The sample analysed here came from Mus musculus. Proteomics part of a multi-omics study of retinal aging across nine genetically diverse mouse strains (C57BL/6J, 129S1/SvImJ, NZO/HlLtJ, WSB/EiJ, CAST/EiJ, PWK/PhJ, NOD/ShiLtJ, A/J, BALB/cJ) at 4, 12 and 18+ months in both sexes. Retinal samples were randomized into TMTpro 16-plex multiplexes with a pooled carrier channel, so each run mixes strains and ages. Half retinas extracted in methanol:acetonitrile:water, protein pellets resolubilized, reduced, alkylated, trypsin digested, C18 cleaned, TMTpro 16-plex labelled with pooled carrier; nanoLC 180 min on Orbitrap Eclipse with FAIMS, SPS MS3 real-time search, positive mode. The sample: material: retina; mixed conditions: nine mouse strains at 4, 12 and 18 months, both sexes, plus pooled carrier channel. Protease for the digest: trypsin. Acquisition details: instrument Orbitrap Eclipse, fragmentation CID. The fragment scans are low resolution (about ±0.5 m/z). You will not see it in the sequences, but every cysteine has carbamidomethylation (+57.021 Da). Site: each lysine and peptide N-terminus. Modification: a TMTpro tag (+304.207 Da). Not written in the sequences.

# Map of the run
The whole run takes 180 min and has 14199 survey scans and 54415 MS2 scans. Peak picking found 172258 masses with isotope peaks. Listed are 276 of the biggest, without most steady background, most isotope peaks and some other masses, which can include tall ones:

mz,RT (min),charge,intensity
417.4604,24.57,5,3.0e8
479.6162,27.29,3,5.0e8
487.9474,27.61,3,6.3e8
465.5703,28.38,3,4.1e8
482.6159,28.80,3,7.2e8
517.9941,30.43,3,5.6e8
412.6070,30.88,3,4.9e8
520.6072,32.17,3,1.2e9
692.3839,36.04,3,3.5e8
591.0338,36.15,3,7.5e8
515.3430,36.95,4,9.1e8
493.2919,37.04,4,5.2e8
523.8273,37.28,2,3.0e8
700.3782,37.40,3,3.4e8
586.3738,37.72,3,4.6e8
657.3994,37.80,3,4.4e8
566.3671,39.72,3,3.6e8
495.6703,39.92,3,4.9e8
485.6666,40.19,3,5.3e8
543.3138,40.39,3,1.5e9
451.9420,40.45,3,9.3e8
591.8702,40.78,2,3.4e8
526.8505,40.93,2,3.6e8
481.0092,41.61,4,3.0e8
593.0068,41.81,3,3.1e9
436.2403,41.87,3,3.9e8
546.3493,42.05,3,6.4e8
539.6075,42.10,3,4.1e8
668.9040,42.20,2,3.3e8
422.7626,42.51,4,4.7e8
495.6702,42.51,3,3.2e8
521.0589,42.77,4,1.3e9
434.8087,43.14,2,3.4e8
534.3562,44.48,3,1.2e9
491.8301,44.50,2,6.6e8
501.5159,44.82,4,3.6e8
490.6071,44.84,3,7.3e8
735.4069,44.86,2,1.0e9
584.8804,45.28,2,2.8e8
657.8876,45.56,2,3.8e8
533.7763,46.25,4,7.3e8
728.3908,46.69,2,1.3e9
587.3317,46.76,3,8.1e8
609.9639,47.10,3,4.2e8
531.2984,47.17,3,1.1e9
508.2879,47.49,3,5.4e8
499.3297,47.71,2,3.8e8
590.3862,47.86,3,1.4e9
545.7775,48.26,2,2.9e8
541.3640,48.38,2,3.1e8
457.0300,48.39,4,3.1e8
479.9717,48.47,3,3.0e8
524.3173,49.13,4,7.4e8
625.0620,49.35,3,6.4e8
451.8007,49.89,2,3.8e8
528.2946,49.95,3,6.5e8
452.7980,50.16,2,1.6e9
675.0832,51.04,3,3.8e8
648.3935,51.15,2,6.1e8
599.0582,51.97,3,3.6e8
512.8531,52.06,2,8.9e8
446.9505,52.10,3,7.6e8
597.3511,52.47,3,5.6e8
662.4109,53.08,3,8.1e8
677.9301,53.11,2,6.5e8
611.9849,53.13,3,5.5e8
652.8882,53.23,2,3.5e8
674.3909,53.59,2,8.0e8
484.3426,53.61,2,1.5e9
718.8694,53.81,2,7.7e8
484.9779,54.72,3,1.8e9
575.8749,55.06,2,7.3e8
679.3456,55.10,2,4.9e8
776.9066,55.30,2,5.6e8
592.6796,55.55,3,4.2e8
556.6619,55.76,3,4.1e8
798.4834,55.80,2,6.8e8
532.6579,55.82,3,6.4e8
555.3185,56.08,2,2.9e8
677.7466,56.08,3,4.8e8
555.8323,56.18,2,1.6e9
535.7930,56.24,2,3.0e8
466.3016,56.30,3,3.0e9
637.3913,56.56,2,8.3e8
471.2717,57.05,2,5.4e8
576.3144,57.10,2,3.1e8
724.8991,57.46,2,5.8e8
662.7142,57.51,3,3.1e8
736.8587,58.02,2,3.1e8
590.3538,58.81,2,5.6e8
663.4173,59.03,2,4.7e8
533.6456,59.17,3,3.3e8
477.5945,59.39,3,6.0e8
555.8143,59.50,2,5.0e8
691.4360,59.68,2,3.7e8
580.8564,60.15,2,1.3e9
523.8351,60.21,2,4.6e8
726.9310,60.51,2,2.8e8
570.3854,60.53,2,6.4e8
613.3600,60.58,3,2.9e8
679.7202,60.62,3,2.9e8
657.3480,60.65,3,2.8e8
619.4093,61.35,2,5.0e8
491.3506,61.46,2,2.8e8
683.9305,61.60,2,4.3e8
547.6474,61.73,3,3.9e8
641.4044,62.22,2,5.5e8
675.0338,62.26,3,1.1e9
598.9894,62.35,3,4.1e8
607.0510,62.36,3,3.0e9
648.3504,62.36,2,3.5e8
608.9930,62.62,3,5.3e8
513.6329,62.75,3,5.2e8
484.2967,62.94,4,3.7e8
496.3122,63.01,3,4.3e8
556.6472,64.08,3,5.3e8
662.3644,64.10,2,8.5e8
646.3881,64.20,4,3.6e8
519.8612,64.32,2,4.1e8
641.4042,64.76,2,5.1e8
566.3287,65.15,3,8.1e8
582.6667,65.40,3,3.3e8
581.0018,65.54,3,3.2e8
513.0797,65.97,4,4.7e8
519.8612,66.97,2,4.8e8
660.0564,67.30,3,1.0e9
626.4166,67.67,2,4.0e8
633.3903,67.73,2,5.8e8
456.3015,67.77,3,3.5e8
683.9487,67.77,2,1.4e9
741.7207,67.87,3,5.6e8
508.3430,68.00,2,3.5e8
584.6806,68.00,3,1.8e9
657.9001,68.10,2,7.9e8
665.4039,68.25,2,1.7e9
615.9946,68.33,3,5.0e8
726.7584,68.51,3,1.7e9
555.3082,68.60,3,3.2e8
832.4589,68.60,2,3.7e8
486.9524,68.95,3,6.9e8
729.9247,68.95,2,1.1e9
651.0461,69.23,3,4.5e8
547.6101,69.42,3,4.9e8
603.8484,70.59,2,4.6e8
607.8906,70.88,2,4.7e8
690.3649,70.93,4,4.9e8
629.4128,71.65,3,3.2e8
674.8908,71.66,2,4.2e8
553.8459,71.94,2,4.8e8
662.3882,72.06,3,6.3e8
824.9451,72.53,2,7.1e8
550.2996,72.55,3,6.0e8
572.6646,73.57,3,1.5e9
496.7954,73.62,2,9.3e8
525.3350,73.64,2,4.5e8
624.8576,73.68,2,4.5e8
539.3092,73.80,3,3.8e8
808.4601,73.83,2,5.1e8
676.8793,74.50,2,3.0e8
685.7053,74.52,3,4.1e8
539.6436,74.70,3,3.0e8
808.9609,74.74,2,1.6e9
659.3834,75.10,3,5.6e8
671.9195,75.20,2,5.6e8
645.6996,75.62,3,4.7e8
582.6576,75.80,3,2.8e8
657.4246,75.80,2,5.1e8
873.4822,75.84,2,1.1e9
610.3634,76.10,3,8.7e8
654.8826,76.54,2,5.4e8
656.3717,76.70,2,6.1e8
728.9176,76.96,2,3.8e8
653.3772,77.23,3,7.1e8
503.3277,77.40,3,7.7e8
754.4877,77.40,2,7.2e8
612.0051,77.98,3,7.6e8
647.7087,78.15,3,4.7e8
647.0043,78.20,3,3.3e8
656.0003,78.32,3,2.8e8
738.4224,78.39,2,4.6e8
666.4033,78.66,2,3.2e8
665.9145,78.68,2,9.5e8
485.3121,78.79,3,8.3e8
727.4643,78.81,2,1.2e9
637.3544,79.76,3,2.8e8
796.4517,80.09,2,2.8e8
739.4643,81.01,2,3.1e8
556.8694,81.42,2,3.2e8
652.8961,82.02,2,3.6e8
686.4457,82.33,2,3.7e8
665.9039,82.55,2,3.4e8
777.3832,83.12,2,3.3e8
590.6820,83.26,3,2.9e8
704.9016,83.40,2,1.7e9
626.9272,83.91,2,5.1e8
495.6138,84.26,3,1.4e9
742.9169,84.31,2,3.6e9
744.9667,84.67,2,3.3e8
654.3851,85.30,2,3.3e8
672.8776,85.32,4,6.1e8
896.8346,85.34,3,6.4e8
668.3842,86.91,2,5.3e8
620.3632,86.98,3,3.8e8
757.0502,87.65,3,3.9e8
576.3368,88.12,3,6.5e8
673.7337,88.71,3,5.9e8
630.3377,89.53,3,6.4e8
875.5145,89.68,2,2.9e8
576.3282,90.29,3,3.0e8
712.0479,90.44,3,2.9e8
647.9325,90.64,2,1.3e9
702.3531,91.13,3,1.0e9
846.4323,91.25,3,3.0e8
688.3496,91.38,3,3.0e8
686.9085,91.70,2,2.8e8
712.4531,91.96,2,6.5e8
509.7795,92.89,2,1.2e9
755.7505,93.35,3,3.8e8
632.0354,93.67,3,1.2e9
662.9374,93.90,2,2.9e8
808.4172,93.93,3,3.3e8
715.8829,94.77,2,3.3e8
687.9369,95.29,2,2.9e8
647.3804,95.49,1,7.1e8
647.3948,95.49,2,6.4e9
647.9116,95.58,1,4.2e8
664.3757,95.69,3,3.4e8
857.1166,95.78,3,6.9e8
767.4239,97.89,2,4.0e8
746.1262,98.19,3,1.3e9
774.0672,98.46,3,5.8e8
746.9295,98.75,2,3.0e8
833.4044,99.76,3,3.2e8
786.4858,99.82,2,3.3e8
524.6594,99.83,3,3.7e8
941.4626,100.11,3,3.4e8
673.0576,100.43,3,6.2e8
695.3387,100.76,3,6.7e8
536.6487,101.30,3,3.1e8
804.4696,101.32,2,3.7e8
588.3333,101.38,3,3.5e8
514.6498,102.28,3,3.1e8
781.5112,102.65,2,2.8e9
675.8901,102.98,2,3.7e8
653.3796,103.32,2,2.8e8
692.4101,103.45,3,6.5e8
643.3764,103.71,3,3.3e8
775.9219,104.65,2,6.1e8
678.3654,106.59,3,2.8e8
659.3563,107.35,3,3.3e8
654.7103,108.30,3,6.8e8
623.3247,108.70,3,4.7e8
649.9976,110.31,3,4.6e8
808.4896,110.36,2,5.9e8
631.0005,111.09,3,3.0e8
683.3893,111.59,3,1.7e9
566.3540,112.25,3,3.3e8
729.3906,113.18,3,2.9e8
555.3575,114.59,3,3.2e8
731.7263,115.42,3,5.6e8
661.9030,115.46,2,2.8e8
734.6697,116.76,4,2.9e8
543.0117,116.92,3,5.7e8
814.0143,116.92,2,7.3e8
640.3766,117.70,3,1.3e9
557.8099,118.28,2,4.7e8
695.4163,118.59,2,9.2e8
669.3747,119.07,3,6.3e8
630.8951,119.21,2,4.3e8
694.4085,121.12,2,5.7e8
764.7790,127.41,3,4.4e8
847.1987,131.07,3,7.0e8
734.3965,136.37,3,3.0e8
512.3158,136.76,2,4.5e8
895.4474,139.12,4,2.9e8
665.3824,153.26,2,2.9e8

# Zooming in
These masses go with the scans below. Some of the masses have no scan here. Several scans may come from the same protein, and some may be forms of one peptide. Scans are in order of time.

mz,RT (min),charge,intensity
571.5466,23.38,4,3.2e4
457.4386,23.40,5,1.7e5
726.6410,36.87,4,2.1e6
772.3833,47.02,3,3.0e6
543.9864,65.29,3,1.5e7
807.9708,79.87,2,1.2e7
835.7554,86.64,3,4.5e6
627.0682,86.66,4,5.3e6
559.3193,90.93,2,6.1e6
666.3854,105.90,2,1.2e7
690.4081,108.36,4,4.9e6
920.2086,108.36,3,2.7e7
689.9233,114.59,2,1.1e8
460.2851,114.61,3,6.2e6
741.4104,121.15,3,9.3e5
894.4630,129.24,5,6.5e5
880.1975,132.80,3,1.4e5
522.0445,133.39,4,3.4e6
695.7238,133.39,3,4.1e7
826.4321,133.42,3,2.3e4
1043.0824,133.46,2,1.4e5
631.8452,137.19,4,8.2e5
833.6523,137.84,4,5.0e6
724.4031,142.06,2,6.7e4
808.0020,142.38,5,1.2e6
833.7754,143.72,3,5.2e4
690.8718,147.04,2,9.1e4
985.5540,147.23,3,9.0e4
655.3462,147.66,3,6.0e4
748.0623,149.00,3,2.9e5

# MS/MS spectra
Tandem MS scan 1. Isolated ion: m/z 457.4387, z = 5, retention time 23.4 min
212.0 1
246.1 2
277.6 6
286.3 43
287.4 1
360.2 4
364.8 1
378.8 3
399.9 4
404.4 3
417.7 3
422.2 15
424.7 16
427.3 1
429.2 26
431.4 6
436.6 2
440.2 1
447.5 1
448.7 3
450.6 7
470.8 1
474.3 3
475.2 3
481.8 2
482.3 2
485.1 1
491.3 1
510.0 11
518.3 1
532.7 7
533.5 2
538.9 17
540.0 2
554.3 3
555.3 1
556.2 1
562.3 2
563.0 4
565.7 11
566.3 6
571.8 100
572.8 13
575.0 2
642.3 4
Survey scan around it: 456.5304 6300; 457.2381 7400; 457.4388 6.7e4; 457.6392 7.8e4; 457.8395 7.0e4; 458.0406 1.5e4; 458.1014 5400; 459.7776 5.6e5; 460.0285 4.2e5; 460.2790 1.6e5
Peaks accounted for:
286.3 → y5++
360.2 → y3+
474.3 → y4+
510.0 → y14+++ or b12+++
538.9 → b13+++
554.3 → y5-NH3+
555.3 → y5-NH3+ isotope
562.3 → b3+
571.8 → b14+++
Likeliest peptide: GAEGHPGERPPHSVPNNAR (firm, 98%)
From: N-alpha-acetyltransferase 30 (Naa30, Q8CES0)

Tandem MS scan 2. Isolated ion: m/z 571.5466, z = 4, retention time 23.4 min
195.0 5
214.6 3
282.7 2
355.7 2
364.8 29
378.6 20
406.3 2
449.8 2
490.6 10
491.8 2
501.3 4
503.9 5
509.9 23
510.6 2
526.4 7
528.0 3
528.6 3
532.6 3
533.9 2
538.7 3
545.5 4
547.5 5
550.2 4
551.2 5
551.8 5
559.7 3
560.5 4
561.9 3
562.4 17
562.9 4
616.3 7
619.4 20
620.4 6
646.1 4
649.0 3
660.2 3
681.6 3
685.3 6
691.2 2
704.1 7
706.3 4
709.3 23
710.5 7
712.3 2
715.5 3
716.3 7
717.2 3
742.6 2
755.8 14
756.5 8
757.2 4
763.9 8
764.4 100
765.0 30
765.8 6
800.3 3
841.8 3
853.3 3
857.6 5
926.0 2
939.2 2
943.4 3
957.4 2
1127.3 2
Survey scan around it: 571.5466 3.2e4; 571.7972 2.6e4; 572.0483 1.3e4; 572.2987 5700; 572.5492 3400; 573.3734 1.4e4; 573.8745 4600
Peaks accounted for:
378.6 → b5++
509.9 → b12+++
562.4 → b3+
619.4 → b4+
620.4 → b4+ isotope
756.5 → b5+
763.9 → b12++
926.0 → y17++
Likeliest peptide: GAEGHPGERPPHSVPNNAR (good, 90%)
From: N-alpha-acetyltransferase 30 (Naa30, Q8CES0)

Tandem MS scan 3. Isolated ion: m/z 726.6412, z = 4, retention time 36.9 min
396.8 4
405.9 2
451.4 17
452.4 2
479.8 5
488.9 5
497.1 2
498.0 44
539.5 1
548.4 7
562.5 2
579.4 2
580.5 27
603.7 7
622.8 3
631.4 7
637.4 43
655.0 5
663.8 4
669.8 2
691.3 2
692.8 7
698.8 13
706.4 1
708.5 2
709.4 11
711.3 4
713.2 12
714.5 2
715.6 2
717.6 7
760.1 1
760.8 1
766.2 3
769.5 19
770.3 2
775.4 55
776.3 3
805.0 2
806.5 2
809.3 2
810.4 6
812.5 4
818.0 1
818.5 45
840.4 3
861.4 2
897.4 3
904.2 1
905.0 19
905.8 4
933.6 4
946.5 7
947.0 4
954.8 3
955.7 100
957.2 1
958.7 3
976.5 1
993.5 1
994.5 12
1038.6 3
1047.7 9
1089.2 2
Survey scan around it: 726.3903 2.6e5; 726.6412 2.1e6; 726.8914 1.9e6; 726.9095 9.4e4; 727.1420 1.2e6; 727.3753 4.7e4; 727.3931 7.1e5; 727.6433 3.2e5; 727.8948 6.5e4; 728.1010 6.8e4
Peaks accounted for:
451.4 → y1+
452.4 → y1+ isotope
498.0 → y6++
548.4 → y7++
580.5 → y2+
637.4 → b11+++
698.8 → b13+++
709.4 → y3+
713.2 → y10++
775.4 → b15+++
805.0 → b8++
810.4 → y4+
818.5 → b16+++
840.4 → b9++
897.4 → y5+
905.0 → b10++
955.7 → b11++
994.5 → y6+
1047.7 → b13++
Likeliest peptide: KREQEAEEAETPSTEEK (firm, 99%)
From: m7GpppX diphosphatase (Dcps, Q9DAR7)

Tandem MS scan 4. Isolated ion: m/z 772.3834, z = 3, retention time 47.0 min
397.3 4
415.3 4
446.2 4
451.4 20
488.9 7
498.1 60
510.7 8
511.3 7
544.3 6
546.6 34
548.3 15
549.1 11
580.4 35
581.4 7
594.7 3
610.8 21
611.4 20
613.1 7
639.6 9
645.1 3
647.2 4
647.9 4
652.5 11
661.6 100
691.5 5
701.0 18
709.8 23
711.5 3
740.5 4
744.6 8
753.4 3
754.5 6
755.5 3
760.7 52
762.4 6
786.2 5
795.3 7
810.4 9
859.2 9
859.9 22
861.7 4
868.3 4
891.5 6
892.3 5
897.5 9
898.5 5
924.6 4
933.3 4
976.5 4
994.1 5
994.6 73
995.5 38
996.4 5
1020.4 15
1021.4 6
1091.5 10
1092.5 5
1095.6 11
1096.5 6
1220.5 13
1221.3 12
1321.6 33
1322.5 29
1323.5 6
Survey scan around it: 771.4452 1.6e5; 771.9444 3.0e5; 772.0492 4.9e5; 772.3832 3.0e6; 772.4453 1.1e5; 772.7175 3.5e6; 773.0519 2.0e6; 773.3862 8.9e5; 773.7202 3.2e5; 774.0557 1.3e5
Against scan 3, the neutral mass is about 588.41 Da lighter. Recurring here: that scan's y1+, y2+, y4+, y5+, y6+, y6++ and y7++. Moved by the same mass, divided by the ion's charge: that scan's b9++ to 546.6 (b7++ here), b10++ to 610.8 (b8++ here), b11++ to 661.6 (b9++ here), b13++ to 753.4 (b11++ here).
Peaks accounted for:
451.4 → y1+
498.1 → y6++
544.3 → b2-H2O+
546.6 → b7++
548.3 → y7++
580.4 → y2+
581.4 → y2+ isotope
610.8 → b8++
652.5 → b9-H2O++
661.6 → b9++
701.0 → b10-H2O++
709.8 → b10++
753.4 → b11++
762.4 → b4+
810.4 → y4+
891.5 → b5+
897.5 → y5+
898.5 → y5+ isotope
976.5 → y6-H2O+
994.6 → y6+
995.5 → y6+ isotope
1020.4 → b6+
1021.4 → b6+ isotope
1091.5 → b7+
1092.5 → b7+ isotope
1095.6 → y7+
1096.5 → y7+ isotope
1220.5 → b8+
1221.3 → b8+ isotope
1321.6 → b9+
1322.5 → b9+ isotope
Likeliest peptide: EQEAEEAETPSTEEK (firm, 99%)
From: m7GpppX diphosphatase (Dcps, Q9DAR7)

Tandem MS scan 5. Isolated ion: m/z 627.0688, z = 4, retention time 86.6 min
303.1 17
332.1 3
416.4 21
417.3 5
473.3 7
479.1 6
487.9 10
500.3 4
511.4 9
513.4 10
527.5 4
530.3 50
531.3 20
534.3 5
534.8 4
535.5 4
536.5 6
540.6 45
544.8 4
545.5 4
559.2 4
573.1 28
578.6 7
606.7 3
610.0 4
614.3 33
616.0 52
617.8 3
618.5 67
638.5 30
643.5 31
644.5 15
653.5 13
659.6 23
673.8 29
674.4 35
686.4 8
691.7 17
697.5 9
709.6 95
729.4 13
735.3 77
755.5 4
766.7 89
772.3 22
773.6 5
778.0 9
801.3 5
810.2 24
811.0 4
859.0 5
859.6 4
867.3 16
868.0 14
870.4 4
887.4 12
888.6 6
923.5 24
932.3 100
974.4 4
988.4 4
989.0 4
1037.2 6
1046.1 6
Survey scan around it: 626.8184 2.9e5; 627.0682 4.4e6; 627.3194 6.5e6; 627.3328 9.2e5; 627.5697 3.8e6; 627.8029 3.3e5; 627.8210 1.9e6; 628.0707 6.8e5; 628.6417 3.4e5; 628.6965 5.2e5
Peaks accounted for:
303.1 → y2+
416.4 → y3+
417.3 → y3+ isotope
487.9 → y8++
500.3 → b6++
513.4 → y4-NH3+
530.3 → y4+
531.3 → y4+ isotope
544.8 → y9++
616.0 → y11++
638.5 → b8++
643.5 → y5+
644.5 → y5+ isotope
673.8 → b9++
709.6 → b10++
729.4 → b4-H2O+
755.5 → y6-NH3+
766.7 → b11++
772.3 → y6+
810.2 → b12++
867.3 → b13++
887.4 → y7+
888.6 → y7+ isotope
932.3 → b14++
974.4 → y8+
Likeliest peptide: VETLHDFEAANSDELNLQR (firm, 99%)
From: Amphiphysin (Amph, Q7TQF7)

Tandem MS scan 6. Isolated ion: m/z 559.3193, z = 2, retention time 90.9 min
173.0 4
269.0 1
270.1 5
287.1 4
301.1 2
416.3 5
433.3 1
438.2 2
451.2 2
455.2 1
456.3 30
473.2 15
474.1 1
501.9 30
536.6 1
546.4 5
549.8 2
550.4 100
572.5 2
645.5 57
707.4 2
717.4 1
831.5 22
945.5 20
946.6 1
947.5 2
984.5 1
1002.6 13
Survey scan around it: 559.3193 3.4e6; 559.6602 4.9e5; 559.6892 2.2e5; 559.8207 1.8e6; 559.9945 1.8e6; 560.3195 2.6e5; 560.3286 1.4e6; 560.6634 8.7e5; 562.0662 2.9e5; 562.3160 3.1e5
Peaks accounted for:
173.0 → y2+
270.1 → y3-NH3+
287.1 → y3+
456.3 → y4-NH3+
473.2 → y4+
474.1 → y4+ isotope
546.4 → b2+
550.4 → p-H2O++
645.5 → b3+
831.5 → b4+
945.5 → b5+
946.6 → b5+ isotope
1002.6 → b6+
Likeliest peptide: QIVWNGP (firm, 99%)
From: Phosphoglycerate kinase 1 (Pgk1, P09411)

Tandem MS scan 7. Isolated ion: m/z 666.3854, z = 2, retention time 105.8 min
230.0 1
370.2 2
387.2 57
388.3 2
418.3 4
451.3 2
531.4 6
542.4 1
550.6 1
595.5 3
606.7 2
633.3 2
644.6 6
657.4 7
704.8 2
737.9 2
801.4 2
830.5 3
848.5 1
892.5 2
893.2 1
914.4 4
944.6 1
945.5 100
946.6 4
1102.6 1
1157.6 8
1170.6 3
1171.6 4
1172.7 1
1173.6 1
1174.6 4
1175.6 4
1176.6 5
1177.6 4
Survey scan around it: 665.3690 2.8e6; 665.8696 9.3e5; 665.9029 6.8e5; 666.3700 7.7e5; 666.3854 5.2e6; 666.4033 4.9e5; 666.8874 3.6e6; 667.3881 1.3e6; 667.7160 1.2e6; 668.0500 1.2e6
Peaks accounted for:
370.2 → y3-NH3+
387.2 → y3+
388.3 → y3+ isotope
418.3 → b1+
531.4 → b2+
644.6 → b3+
657.4 → p-H2O++
801.4 → y6+
830.5 → b4+
914.4 → y7+
945.5 → b5+
946.6 → b5+ isotope
1157.6 → b7+
Likeliest peptide: LILWDPDR (firm, 99%)
From: MAGUK p55 subfamily member 2 (Mpp2, Q9WV34)

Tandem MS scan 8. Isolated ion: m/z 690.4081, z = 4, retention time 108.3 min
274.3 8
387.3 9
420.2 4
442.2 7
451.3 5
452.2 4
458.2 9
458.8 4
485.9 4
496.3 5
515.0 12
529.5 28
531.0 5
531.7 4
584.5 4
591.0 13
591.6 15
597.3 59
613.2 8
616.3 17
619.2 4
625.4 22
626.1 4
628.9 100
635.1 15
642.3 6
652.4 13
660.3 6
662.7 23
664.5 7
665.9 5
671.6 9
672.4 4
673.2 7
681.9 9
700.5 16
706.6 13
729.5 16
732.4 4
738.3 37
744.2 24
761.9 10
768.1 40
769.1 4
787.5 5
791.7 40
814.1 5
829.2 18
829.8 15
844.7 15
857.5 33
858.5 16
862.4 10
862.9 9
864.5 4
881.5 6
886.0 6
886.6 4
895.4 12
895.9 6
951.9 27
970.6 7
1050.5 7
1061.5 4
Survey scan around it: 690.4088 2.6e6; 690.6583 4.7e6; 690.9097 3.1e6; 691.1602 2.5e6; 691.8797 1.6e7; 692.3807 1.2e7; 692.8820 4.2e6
Peaks accounted for:
274.3 → y2+
387.3 → y3+
458.2 → y4+
485.9 → y9++
515.0 → b3++
529.5 → y5+
613.2 → b5++
625.4 → y6-NH3+
642.3 → y6+
662.7 → b6++
729.5 → y7+
744.2 → b7++
768.1 → y14++
844.7 → b9++
857.5 → y8+
858.5 → y8+ isotope
895.4 → b10++
951.9 → b11++
970.6 → y9+
Likeliest peptide: QYKPVVYSNTIQSLAAIVR (firm, 99%)
From: Guanine nucleotide-binding protein G(o) subunit alpha (Gnao1, P18872)

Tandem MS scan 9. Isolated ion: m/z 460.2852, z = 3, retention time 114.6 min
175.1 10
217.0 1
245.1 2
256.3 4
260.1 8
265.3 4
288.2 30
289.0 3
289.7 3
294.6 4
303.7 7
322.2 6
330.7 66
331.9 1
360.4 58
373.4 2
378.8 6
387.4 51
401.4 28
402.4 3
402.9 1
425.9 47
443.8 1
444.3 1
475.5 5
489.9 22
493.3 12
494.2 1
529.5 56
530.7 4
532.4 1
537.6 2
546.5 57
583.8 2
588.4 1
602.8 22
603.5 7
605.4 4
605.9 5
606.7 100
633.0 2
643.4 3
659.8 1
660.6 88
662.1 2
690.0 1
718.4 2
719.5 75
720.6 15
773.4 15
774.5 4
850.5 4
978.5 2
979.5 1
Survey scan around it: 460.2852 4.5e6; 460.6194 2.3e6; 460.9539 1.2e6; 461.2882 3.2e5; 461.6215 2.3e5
Peaks accounted for:
175.1 → y1+
265.3 → y4++
288.2 → y2+
330.7 → y5++
360.4 → b4++
387.4 → y6++
401.4 → y3+
402.4 → y3+ isotope
425.9 → b5++
489.9 → b6++
493.3 → b2+
494.2 → b2+ isotope
529.5 → y4+
546.5 → b7++
602.8 → b8++
643.4 → y5-NH3+
660.6 → y5+
719.5 → b4+
720.6 → b4+ isotope
773.4 → y6+
774.5 → y6+ isotope
850.5 → b5+
Likeliest peptide: STLIMQLLR (firm, 99%)
From: 14-3-3 protein epsilon (Ywhae, P62259) (or a close relative)

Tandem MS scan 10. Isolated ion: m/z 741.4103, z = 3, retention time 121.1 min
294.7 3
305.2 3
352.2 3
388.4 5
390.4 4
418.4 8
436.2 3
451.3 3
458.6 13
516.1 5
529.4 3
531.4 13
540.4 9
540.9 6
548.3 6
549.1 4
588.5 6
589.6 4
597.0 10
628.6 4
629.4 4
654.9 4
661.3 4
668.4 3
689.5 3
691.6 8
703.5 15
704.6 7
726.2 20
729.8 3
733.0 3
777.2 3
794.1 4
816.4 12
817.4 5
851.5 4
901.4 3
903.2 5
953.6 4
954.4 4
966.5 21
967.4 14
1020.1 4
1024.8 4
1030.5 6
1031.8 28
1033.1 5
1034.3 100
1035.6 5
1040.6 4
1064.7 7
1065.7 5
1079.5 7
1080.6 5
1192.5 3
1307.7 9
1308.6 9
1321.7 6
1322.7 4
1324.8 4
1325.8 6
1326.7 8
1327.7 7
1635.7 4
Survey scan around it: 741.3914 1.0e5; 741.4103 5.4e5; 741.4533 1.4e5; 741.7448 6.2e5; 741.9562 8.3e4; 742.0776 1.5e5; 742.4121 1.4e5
Peaks accounted for:
294.7 → y2++
390.4 → a1+
418.4 → b1+
458.6 → y5++
516.1 → y6++
531.4 → b2+
540.4 → b6++
588.5 → y2+
597.0 → b7++
691.6 → b3+
703.5 → y3+
704.6 → y3+ isotope
816.4 → y4+
817.4 → y4+ isotope
851.5 → b4+
903.2 → y12++
966.5 → b5+
967.4 → b5+ isotope
1030.5 → y6+
1034.3 → b12++
1079.5 → b6+
1080.6 → b6+ isotope
1192.5 → b7+
1307.7 → b8+
1308.6 → b8+ isotope
Likeliest peptide: LICCDILDVLDKH (firm, 99%)
From: 14-3-3 protein epsilon (Ywhae, P62259)

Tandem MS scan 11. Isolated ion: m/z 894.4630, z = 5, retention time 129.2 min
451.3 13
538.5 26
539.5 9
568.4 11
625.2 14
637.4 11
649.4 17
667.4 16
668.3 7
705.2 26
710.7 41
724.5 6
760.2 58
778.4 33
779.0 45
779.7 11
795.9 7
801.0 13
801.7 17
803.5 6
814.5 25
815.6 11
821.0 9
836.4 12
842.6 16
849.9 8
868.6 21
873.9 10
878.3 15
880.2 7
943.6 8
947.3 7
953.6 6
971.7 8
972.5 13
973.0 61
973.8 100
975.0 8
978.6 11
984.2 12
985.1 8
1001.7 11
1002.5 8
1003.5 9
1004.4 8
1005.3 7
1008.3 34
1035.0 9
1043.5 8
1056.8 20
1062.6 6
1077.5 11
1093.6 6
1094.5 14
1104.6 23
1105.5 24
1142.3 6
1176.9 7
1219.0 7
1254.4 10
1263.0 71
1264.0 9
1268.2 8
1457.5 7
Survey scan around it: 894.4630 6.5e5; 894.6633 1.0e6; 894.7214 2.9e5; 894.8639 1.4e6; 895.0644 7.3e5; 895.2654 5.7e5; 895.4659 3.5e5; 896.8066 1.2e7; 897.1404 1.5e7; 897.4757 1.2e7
Peaks accounted for:
451.3 → y1+
538.5 → y2+
539.5 → y2+ isotope
568.4 → b5++
625.2 → b6++
649.4 → y3-H2O+
667.4 → y3+
668.3 → y3+ isotope
705.2 → b7++
724.5 → y9++
760.2 → y10++
778.4 → b8++
814.5 → y4+
815.6 → y4+ isotope
973.0 → b11++
1043.5 → y6+
1093.6 → b14++
1263.0 → y20++
1457.5 → y23++
Likeliest peptide: KSPLTICFPEYPGSNTYEDAAAYIQTQFESK (firm, 99%)
From: Guanine nucleotide-binding protein G(o) subunit alpha (Gnao1, P18872)

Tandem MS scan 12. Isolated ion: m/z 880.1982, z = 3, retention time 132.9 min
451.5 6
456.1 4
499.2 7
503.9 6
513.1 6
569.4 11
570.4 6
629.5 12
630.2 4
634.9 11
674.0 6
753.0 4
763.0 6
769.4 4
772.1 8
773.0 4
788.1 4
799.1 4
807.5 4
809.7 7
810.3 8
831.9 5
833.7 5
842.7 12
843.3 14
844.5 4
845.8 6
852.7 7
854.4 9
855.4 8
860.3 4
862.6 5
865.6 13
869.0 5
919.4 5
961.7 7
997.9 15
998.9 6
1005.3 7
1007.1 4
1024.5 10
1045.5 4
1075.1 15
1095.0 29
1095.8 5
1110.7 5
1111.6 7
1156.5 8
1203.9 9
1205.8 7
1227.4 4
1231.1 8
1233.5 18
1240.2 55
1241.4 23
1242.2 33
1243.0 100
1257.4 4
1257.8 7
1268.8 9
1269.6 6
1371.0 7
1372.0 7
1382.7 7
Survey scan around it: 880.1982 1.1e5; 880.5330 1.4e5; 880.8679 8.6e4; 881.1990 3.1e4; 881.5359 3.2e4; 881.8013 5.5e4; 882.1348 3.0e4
Peaks accounted for:
451.5 → y1+
569.4 → b7-H2O++
629.5 → y5++
634.9 → b8++
799.1 → y8++
842.7 → y9++
854.4 → b4+
865.6 → y2-H2O+
997.9 → y3+
998.9 → y3+ isotope
1024.5 → b6-H2O+
1075.1 → y13++
1095.0 → b13++
1110.7 → y4+
1257.8 → y5+
1268.8 → b8+
1371.0 → y6+
1372.0 → y6+ isotope
Likeliest peptide: WFTDTSIILFLNKK (firm, 99%)
From: a variant or close relative of Guanine nucleotide-binding protein G(o) subunit alpha (Gnao1, P18872)

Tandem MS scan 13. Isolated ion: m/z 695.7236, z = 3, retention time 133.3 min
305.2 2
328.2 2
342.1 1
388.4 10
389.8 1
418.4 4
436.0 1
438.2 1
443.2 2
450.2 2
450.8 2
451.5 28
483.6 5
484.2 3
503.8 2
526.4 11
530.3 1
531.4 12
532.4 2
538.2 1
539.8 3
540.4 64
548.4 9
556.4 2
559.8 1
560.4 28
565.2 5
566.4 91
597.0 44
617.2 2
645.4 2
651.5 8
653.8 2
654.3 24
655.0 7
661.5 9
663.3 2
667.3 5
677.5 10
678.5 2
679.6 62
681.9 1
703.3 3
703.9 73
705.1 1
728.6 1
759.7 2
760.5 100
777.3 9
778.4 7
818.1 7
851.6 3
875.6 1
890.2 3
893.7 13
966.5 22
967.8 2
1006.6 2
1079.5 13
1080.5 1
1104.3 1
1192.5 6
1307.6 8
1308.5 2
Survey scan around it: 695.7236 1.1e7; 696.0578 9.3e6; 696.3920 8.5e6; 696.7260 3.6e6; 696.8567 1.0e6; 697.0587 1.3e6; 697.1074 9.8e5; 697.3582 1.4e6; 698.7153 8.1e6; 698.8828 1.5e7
Relative to scan 10, this peptide measures about 137.06 Da lighter. Recurring here: scan 10's b2+, b4+, b5+, b6+, b6++, b7+, b7++ and b8+. Moved by the same mass: that scan's y2+ to 451.5 (y1+ here), y3+ to 566.4 (y2+ here), y4+ to 679.6 (y3+ here), y6+ to 893.7 (y5+ here).
Peaks accounted for:
418.4 → b1+
451.5 → y1+
503.8 → y6++
531.4 → b2+
532.4 → b2+ isotope
540.4 → b6++
548.4 → y2-H2O+
560.4 → y7++
566.4 → y2+
597.0 → b7++
645.4 → b8-H2O++
654.3 → b8++
661.5 → y3-H2O+
679.6 → y3+
703.9 → b9++
760.5 → b10++
818.1 → b11++
851.6 → b4+
893.7 → y5+
966.5 → b5+
1006.6 → y6+
1079.5 → b6+
1080.5 → b6+ isotope
1192.5 → b7+
1307.6 → b8+
1308.5 → b8+ isotope
Likeliest peptide: LICCDILDVLDK (firm, 99%)
From: 14-3-3 protein epsilon (Ywhae, P62259)

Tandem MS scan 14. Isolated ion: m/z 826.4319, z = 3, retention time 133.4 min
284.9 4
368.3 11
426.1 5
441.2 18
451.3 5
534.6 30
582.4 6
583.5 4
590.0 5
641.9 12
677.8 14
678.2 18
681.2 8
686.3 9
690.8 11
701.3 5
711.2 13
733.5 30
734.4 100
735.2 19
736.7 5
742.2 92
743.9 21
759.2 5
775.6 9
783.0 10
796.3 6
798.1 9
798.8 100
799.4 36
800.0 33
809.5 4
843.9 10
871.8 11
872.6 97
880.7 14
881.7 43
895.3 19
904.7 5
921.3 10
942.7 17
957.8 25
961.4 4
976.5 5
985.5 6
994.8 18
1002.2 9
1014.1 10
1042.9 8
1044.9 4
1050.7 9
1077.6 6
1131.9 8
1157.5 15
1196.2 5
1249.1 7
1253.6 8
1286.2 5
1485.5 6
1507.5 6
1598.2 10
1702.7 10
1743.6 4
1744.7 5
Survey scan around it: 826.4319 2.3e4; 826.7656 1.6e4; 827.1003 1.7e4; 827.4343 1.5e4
Peaks accounted for:
441.2 → b5++ or y4++
678.2 → b8++
733.5 → b9-H2O++
734.4 → y3+
742.2 → b9++
798.8 → b10++
872.6 → b11++
880.7 → b5+
881.7 → y4+
921.3 → b12++
994.8 → y5+
1014.1 → b13++
1598.2 → y9+
Likeliest peptide: LYDSPQCWEIFPWK (firm, 99%)
From: RIKEN cDNA 2610008E11 gene (2610008E11Rik, G3X964)

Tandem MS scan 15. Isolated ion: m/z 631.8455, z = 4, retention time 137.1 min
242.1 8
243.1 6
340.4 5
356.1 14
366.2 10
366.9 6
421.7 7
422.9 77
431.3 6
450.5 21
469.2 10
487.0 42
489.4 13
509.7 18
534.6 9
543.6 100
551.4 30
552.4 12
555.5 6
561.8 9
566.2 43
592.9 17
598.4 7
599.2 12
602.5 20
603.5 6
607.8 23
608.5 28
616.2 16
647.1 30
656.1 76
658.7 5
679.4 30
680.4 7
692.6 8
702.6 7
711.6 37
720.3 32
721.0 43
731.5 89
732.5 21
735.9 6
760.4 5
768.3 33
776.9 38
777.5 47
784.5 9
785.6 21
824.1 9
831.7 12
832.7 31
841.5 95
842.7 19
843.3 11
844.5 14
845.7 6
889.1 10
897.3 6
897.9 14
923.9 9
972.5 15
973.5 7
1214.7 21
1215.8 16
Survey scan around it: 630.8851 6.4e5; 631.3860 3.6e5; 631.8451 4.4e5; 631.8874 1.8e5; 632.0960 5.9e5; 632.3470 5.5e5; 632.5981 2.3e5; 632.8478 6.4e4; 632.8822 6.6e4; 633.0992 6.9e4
Peaks accounted for:
340.4 → y5++
450.5 → y3+
487.0 → b6++
489.4 → b2+
543.6 → b7++
551.4 → y4+
552.4 → y4+ isotope
598.4 → y9-H2O++
602.5 → b3+
603.5 → b3+ isotope
656.1 → y10++
679.4 → y5+
680.4 → y5+ isotope
720.3 → y11++
731.5 → b4+
732.5 → b4+ isotope
776.9 → y12++
785.6 → b11++
844.5 → b5+
845.7 → b5+ isotope
897.9 → y14++
923.9 → b13++
972.5 → b6+
973.5 → b6+ isotope
1214.7 → b8+
1215.8 → b8+ isotope
Likeliest peptide: ALLELQLEPEELYQTFQR (tentative, 50%); or ALLELQLEPEEIYQTFQR (tentative, 50%)
Leucine and isoleucine cannot be told apart here.
From: Elongation factor 2 (Eef2, P58252)

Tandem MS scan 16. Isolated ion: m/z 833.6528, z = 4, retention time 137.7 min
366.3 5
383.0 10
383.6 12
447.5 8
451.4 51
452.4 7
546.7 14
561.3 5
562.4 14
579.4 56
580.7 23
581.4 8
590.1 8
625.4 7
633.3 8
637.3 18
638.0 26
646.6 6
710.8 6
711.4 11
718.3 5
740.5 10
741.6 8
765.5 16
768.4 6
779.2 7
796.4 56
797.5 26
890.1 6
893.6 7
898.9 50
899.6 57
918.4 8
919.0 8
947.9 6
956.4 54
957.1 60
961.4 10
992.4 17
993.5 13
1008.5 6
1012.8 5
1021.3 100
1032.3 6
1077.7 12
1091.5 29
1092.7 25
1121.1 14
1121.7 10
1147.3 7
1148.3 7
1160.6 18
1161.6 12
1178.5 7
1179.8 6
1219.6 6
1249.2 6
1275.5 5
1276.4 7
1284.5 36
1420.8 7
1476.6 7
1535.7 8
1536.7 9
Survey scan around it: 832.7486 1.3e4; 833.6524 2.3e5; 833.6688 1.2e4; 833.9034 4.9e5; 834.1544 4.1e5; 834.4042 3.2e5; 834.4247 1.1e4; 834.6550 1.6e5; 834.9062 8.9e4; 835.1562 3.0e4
Peaks accounted for:
383.0 → y6++
561.3 → y10++
579.4 → b7++
633.3 → y5-H2O+
710.8 → y12++
768.4 → y13++
898.9 → b13++
956.4 → b14++
1012.8 → b15++
1121.7 → y10+
1284.5 → b20++
1420.8 → y12+
1535.7 → y13+
1536.7 → b10+
Likeliest peptide: DYFQEIGTYDAGMDIWGGENLEISFR via the M+1 peak (speculative, 20%); or DPSTGEM(+15.99)EEESTDENGLLSLEPAEK (speculative, 10%)
The evidence is split between these peptides.
From: Polypeptide N-acetylgalactosaminyltransferase 1 (Galnt1, O08912), if the peptide is right

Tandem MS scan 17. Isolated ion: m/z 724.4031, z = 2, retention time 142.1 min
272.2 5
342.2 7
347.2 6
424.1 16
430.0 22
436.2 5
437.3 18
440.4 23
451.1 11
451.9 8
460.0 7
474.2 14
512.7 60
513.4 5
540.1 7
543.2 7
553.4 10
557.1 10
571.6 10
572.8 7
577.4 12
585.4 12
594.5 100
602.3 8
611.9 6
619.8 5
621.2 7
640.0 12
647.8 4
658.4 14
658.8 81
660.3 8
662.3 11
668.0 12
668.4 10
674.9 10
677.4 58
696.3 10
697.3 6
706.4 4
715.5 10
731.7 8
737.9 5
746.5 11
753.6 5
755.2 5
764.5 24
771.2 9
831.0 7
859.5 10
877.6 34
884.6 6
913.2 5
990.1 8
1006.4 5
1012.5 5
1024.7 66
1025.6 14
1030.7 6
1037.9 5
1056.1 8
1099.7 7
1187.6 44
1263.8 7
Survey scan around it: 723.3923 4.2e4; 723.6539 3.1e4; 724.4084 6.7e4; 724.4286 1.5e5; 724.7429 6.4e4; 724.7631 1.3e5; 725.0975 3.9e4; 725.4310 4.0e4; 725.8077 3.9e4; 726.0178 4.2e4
Peaks accounted for:
424.1 → y3+
553.4 → y4-H2O+
677.4 → b4+
715.5 → p-H2O++
746.5 → b5-H2O+
764.5 → b5+
771.2 → y6+
859.5 → b6-H2O+
877.6 → b6+
884.6 → y7+
1024.7 → b7+
1025.6 → b7+ isotope
1187.6 → b8+
Likeliest peptide: STAISLFYEL (firm, 99%)
From: Elongation factor 2 (Eef2, P58252)

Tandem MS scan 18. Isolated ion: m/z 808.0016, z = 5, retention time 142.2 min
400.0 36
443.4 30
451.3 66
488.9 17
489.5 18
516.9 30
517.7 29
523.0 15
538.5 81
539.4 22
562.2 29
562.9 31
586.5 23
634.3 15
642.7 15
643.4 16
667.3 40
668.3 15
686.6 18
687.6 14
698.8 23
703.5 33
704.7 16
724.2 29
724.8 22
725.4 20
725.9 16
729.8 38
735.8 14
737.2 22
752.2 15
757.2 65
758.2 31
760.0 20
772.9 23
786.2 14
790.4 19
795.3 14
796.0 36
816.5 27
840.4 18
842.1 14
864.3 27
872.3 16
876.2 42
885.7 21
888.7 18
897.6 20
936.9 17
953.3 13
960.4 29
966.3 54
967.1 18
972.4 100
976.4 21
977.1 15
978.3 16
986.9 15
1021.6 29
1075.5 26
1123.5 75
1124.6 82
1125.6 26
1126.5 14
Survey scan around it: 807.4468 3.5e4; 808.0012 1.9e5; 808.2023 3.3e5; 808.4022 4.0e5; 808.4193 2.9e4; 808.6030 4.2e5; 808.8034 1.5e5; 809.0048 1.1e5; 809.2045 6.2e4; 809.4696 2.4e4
Against scan 11, this peptide measures about 432.31 Da lighter. The peaks in common include that scan's y1+, y2+ and y3+.
Peaks accounted for:
451.3 → y1+
538.5 → y2+
539.4 → y2+ isotope
586.5 → y7++
667.3 → y3+
668.3 → y3+ isotope
703.5 → b4+
816.5 → b5+
888.7 → y13++
1123.5 → b7+
Likeliest peptide: SPLTICFPEYPGSNTYEDAAAYIQTQFESK (firm, 99%)
From: Guanine nucleotide-binding protein G(o) subunit alpha (Gnao1, P18872)

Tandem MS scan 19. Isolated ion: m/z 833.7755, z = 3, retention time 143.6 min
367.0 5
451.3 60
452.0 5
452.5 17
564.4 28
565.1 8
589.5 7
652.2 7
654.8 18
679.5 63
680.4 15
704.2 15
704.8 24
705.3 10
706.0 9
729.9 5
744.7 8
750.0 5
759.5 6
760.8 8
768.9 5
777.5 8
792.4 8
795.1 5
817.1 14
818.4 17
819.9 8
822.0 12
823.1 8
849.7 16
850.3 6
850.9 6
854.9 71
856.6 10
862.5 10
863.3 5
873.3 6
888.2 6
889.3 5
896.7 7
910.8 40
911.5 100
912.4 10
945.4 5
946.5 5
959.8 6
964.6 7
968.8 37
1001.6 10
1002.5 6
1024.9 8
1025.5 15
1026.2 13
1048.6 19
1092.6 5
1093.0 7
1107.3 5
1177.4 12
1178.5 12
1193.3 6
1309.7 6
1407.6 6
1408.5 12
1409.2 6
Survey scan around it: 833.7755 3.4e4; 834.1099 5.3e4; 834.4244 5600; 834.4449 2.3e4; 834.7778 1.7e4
Peaks accounted for:
451.3 → y1+
564.4 → y2+
652.2 → b3+
654.8 → b8++
679.5 → y3+
680.4 → y3+ isotope
704.8 → b9++
759.5 → b10-H2O++
792.4 → y4+
817.1 → b11-H2O++
819.9 → y11++
849.7 → y5+
854.9 → b12++
862.5 → b5+
863.3 → b5+ isotope
910.8 → b13++
964.6 → y6+
968.8 → b14++
1048.6 → b6+
1092.6 → y7+
1407.6 → b9+
Likeliest peptide: EMSPLWEMVQDGIDLK (firm, 99%)
From: Cysteine desulfurase (Nfs1, Q9Z1J3)

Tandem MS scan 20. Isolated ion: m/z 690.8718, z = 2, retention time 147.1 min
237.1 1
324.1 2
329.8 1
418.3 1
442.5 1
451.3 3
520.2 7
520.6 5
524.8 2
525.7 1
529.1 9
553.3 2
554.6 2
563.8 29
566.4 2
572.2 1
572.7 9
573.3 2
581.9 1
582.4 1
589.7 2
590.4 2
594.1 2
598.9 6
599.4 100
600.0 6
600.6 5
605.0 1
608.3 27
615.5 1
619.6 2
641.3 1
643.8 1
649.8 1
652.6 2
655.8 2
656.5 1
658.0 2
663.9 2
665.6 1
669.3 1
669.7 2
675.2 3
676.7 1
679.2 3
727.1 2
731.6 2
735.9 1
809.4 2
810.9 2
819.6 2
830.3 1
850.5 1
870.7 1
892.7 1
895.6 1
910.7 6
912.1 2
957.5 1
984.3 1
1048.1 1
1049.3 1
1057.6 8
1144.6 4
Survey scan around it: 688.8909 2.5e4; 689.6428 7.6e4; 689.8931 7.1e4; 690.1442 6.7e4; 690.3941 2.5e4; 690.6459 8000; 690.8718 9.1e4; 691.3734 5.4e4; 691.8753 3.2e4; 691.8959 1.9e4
Peaks accounted for:
324.1 → y3+
910.7 → b5+
1057.6 → b6+
1144.6 → b7+
Likeliest peptide: LLYDTFSAF (good, 85%)
From: Splicing factor 3B subunit 4 (Sf3b4, Q8QZY9)

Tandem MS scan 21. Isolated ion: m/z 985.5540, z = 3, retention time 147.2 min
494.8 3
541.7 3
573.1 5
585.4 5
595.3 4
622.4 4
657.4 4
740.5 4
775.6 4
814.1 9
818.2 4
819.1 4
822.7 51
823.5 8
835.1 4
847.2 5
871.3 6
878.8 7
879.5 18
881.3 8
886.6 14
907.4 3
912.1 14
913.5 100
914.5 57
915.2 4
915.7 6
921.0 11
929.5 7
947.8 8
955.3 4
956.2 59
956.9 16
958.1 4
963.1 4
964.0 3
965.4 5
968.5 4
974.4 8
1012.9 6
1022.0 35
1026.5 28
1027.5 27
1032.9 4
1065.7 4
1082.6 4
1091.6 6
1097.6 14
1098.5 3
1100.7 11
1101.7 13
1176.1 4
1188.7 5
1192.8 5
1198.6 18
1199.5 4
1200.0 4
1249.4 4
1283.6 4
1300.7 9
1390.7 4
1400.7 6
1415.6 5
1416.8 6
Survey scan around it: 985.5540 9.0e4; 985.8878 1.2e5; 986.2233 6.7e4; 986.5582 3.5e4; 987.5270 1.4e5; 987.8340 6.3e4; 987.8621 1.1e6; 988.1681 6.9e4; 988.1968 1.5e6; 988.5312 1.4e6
Peaks accounted for:
740.5 → b4-H2O+
822.7 → b13++
886.6 → b5+
913.5 → y8+
914.5 → y8+ isotope
921.0 → b15-H2O++ or b15-NH3++
956.2 → b16-H2O++
1022.0 → b17++
1026.5 → y9+
1097.6 → y10+
1098.5 → y10+ isotope
1100.7 → b7+
1198.6 → y11+
1199.5 → y11+ isotope
1300.7 → b9+
Likeliest peptide: LLNLQTLSLDGNGLTALPDELGNLR (good, 90%)
From: PH domain leucine-rich repeat-containing protein phosphatase 2 (Phlpp2, Q8BXA7)

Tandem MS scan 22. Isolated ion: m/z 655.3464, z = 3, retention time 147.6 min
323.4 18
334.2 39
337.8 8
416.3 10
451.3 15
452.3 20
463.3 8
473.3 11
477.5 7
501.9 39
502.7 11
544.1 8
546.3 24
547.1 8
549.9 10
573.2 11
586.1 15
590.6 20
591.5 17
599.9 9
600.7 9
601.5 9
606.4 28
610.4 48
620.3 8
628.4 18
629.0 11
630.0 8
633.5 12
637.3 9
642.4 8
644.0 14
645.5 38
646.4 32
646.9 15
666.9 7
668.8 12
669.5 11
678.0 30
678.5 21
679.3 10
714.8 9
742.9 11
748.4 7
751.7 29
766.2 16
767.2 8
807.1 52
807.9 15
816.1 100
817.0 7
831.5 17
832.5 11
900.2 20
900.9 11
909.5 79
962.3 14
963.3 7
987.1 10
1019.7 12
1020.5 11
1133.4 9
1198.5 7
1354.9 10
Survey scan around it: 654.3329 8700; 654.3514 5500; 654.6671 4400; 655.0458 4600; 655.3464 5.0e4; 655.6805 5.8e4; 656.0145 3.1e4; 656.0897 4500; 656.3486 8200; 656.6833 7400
Relative to scan 6, this peptide measures about 846.39 Da heavier. Recurring here: that scan's b2+, b3+ and b4+. Shifted by that mass: that scan's y2+ to 1019.7 (y9+ here), y3+ to 1133.4 (y10+ here).
Peaks accounted for:
334.2 → y2+
463.3 → y3+
546.3 → b2+
547.1 → b2+ isotope
599.9 → b8++
610.4 → y4+
628.4 → b9++ or b3-NH3+
645.5 → b3+
678.0 → b10++
748.4 → y6-H2O+
751.7 → b11++
807.1 → b12-H2O++
816.1 → b12++
831.5 → b4+
832.5 → b4+ isotope
900.2 → b13-H2O++
909.5 → b13++
962.3 → y8+
963.3 → y8+ isotope
1019.7 → y9+
1133.4 → y10+
1198.5 → b8+
1354.9 → b10+
Likeliest peptide: QIVWNGPVGVFEWE (firm, 99%)
From: Phosphoglycerate kinase 1 (Pgk1, P09411)

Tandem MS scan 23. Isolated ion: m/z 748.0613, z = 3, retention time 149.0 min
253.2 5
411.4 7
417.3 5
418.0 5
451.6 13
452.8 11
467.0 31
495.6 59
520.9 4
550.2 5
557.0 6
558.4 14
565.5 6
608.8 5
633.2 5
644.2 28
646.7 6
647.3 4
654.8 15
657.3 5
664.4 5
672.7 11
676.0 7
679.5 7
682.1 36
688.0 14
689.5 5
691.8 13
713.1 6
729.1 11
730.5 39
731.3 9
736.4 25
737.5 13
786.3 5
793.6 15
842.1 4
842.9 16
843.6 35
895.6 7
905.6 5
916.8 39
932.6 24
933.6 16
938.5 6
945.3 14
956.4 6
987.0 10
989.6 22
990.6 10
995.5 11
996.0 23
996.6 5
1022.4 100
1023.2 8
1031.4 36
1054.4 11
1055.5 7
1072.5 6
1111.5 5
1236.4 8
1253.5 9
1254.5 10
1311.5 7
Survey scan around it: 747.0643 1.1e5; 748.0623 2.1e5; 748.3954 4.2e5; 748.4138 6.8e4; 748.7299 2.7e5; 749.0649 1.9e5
Peaks accounted for:
253.2 → y2+
411.4 → y4+
467.0 → b7++
495.6 → b8++
558.4 → y5+
644.2 → b11++
657.3 → y6+
672.7 → b12++
679.5 → b4+
729.1 → b13++
736.4 → b5+
737.5 → b5+ isotope
786.3 → y7+
793.6 → b14++
842.9 → b15++
916.8 → b16++
932.6 → b7+
933.6 → b7+ isotope
938.5 → y9-H2O+
945.3 → b17++
956.4 → y9+
989.6 → b8+
990.6 → b8+ isotope
996.0 → b18++
1022.4 → b19-H2O++
1031.4 → b19++
1253.5 → y12+
Likeliest peptide: LGFGGPVGPEAGLEVFGTAY (good, 90%)
From: Glycerol-3-phosphate phosphatase (Pgp, Q8CHP8)

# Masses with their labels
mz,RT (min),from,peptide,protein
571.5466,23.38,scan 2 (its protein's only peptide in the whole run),GAEGHPGERPPHSVPNNAR,Naa30 (rests on one peptide)
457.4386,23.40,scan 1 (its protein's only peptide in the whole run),GAEGHPGERPPHSVPNNAR,Naa30 (rests on one peptide)
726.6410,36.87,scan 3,KREQEAEEAETPSTEEK,Dcps
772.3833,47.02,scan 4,EQEAEEAETPSTEEK,Dcps
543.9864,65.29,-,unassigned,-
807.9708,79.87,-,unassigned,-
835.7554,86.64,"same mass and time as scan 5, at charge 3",VETLHDFEAANSDELNLQR,Amph
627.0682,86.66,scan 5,VETLHDFEAANSDELNLQR,Amph
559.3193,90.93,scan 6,QIVWNGP,Pgk1
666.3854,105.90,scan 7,LILWDPDR,Mpp2
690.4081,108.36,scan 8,QYKPVVYSNTIQSLAAIVR,Gnao1
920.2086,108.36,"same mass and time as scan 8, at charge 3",QYKPVVYSNTIQSLAAIVR,Gnao1
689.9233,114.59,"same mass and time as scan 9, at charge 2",STLIMQLLR,Ywhae (or a close relative)
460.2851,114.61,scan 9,STLIMQLLR,Ywhae (or a close relative)
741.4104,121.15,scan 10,LICCDILDVLDKH,Ywhae
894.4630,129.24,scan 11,KSPLTICFPEYPGSNTYEDAAAYIQTQFESK,Gnao1
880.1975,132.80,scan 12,WFTDTSIILFLNKK,a variant or close relative of Gnao1
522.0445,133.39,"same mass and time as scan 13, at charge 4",LICCDILDVLDK,Ywhae
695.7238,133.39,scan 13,LICCDILDVLDK,Ywhae
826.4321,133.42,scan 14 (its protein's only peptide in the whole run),LYDSPQCWEIFPWK,RIKEN cDNA 2610008E11 gene (G3X964) (rests on one peptide)
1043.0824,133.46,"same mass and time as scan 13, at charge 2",LICCDILDVLDK,Ywhae
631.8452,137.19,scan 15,ALLELQLEPEELYQTFQR (I or L uncertain),Eef2
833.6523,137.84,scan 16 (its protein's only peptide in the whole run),DYFQEIGTYDAGMDIWGGENLEISFR via the M+1 peak (only a guess),"Galnt1, if the peptide is right (rests on one peptide)"
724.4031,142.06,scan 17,STAISLFYEL,Eef2
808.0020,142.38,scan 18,SPLTICFPEYPGSNTYEDAAAYIQTQFESK,Gnao1
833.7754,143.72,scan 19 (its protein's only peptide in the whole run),EMSPLWEMVQDGIDLK,Nfs1 (rests on one peptide)
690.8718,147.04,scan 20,LLYDTFSAF,Sf3b4
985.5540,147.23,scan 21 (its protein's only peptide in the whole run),LLNLQTLSLDGNGLTALPDELGNLR,Phlpp2 (rests on one peptide)
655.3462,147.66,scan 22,QIVWNGPVGVFEWE,Pgk1
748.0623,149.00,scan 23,LGFGGPVGPEAGLEVFGTAY,Pgp

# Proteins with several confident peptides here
- Scans 3 and 4: 2 peptides of m7GpppX diphosphatase (Dcps, Q9DAR7). These scans cover residues 11-27 of its 338 residues.
- Scans 6 and 22: 2 peptides of Phosphoglycerate kinase 1 (Pgk1, P09411). These scans cover residues 333-346 of its 417 residues.
- Scans 8, 11, 12 and 18: 4 peptides of Guanine nucleotide-binding protein G(o) subunit alpha (Gnao1, P18872) or of its close relatives.
- Scans 9, 10 and 13: 3 peptides of 14-3-3 protein epsilon (Ywhae, P62259). These scans cover residues 95-107 and 217-225 of its 255 residues. 1 of the peptides could also come from a close relative.
- Scans 15 and 17: 2 peptides of Elongation factor 2 (Eef2, P58252). These scans cover residues 72-81 and 163-180 of its 858 residues.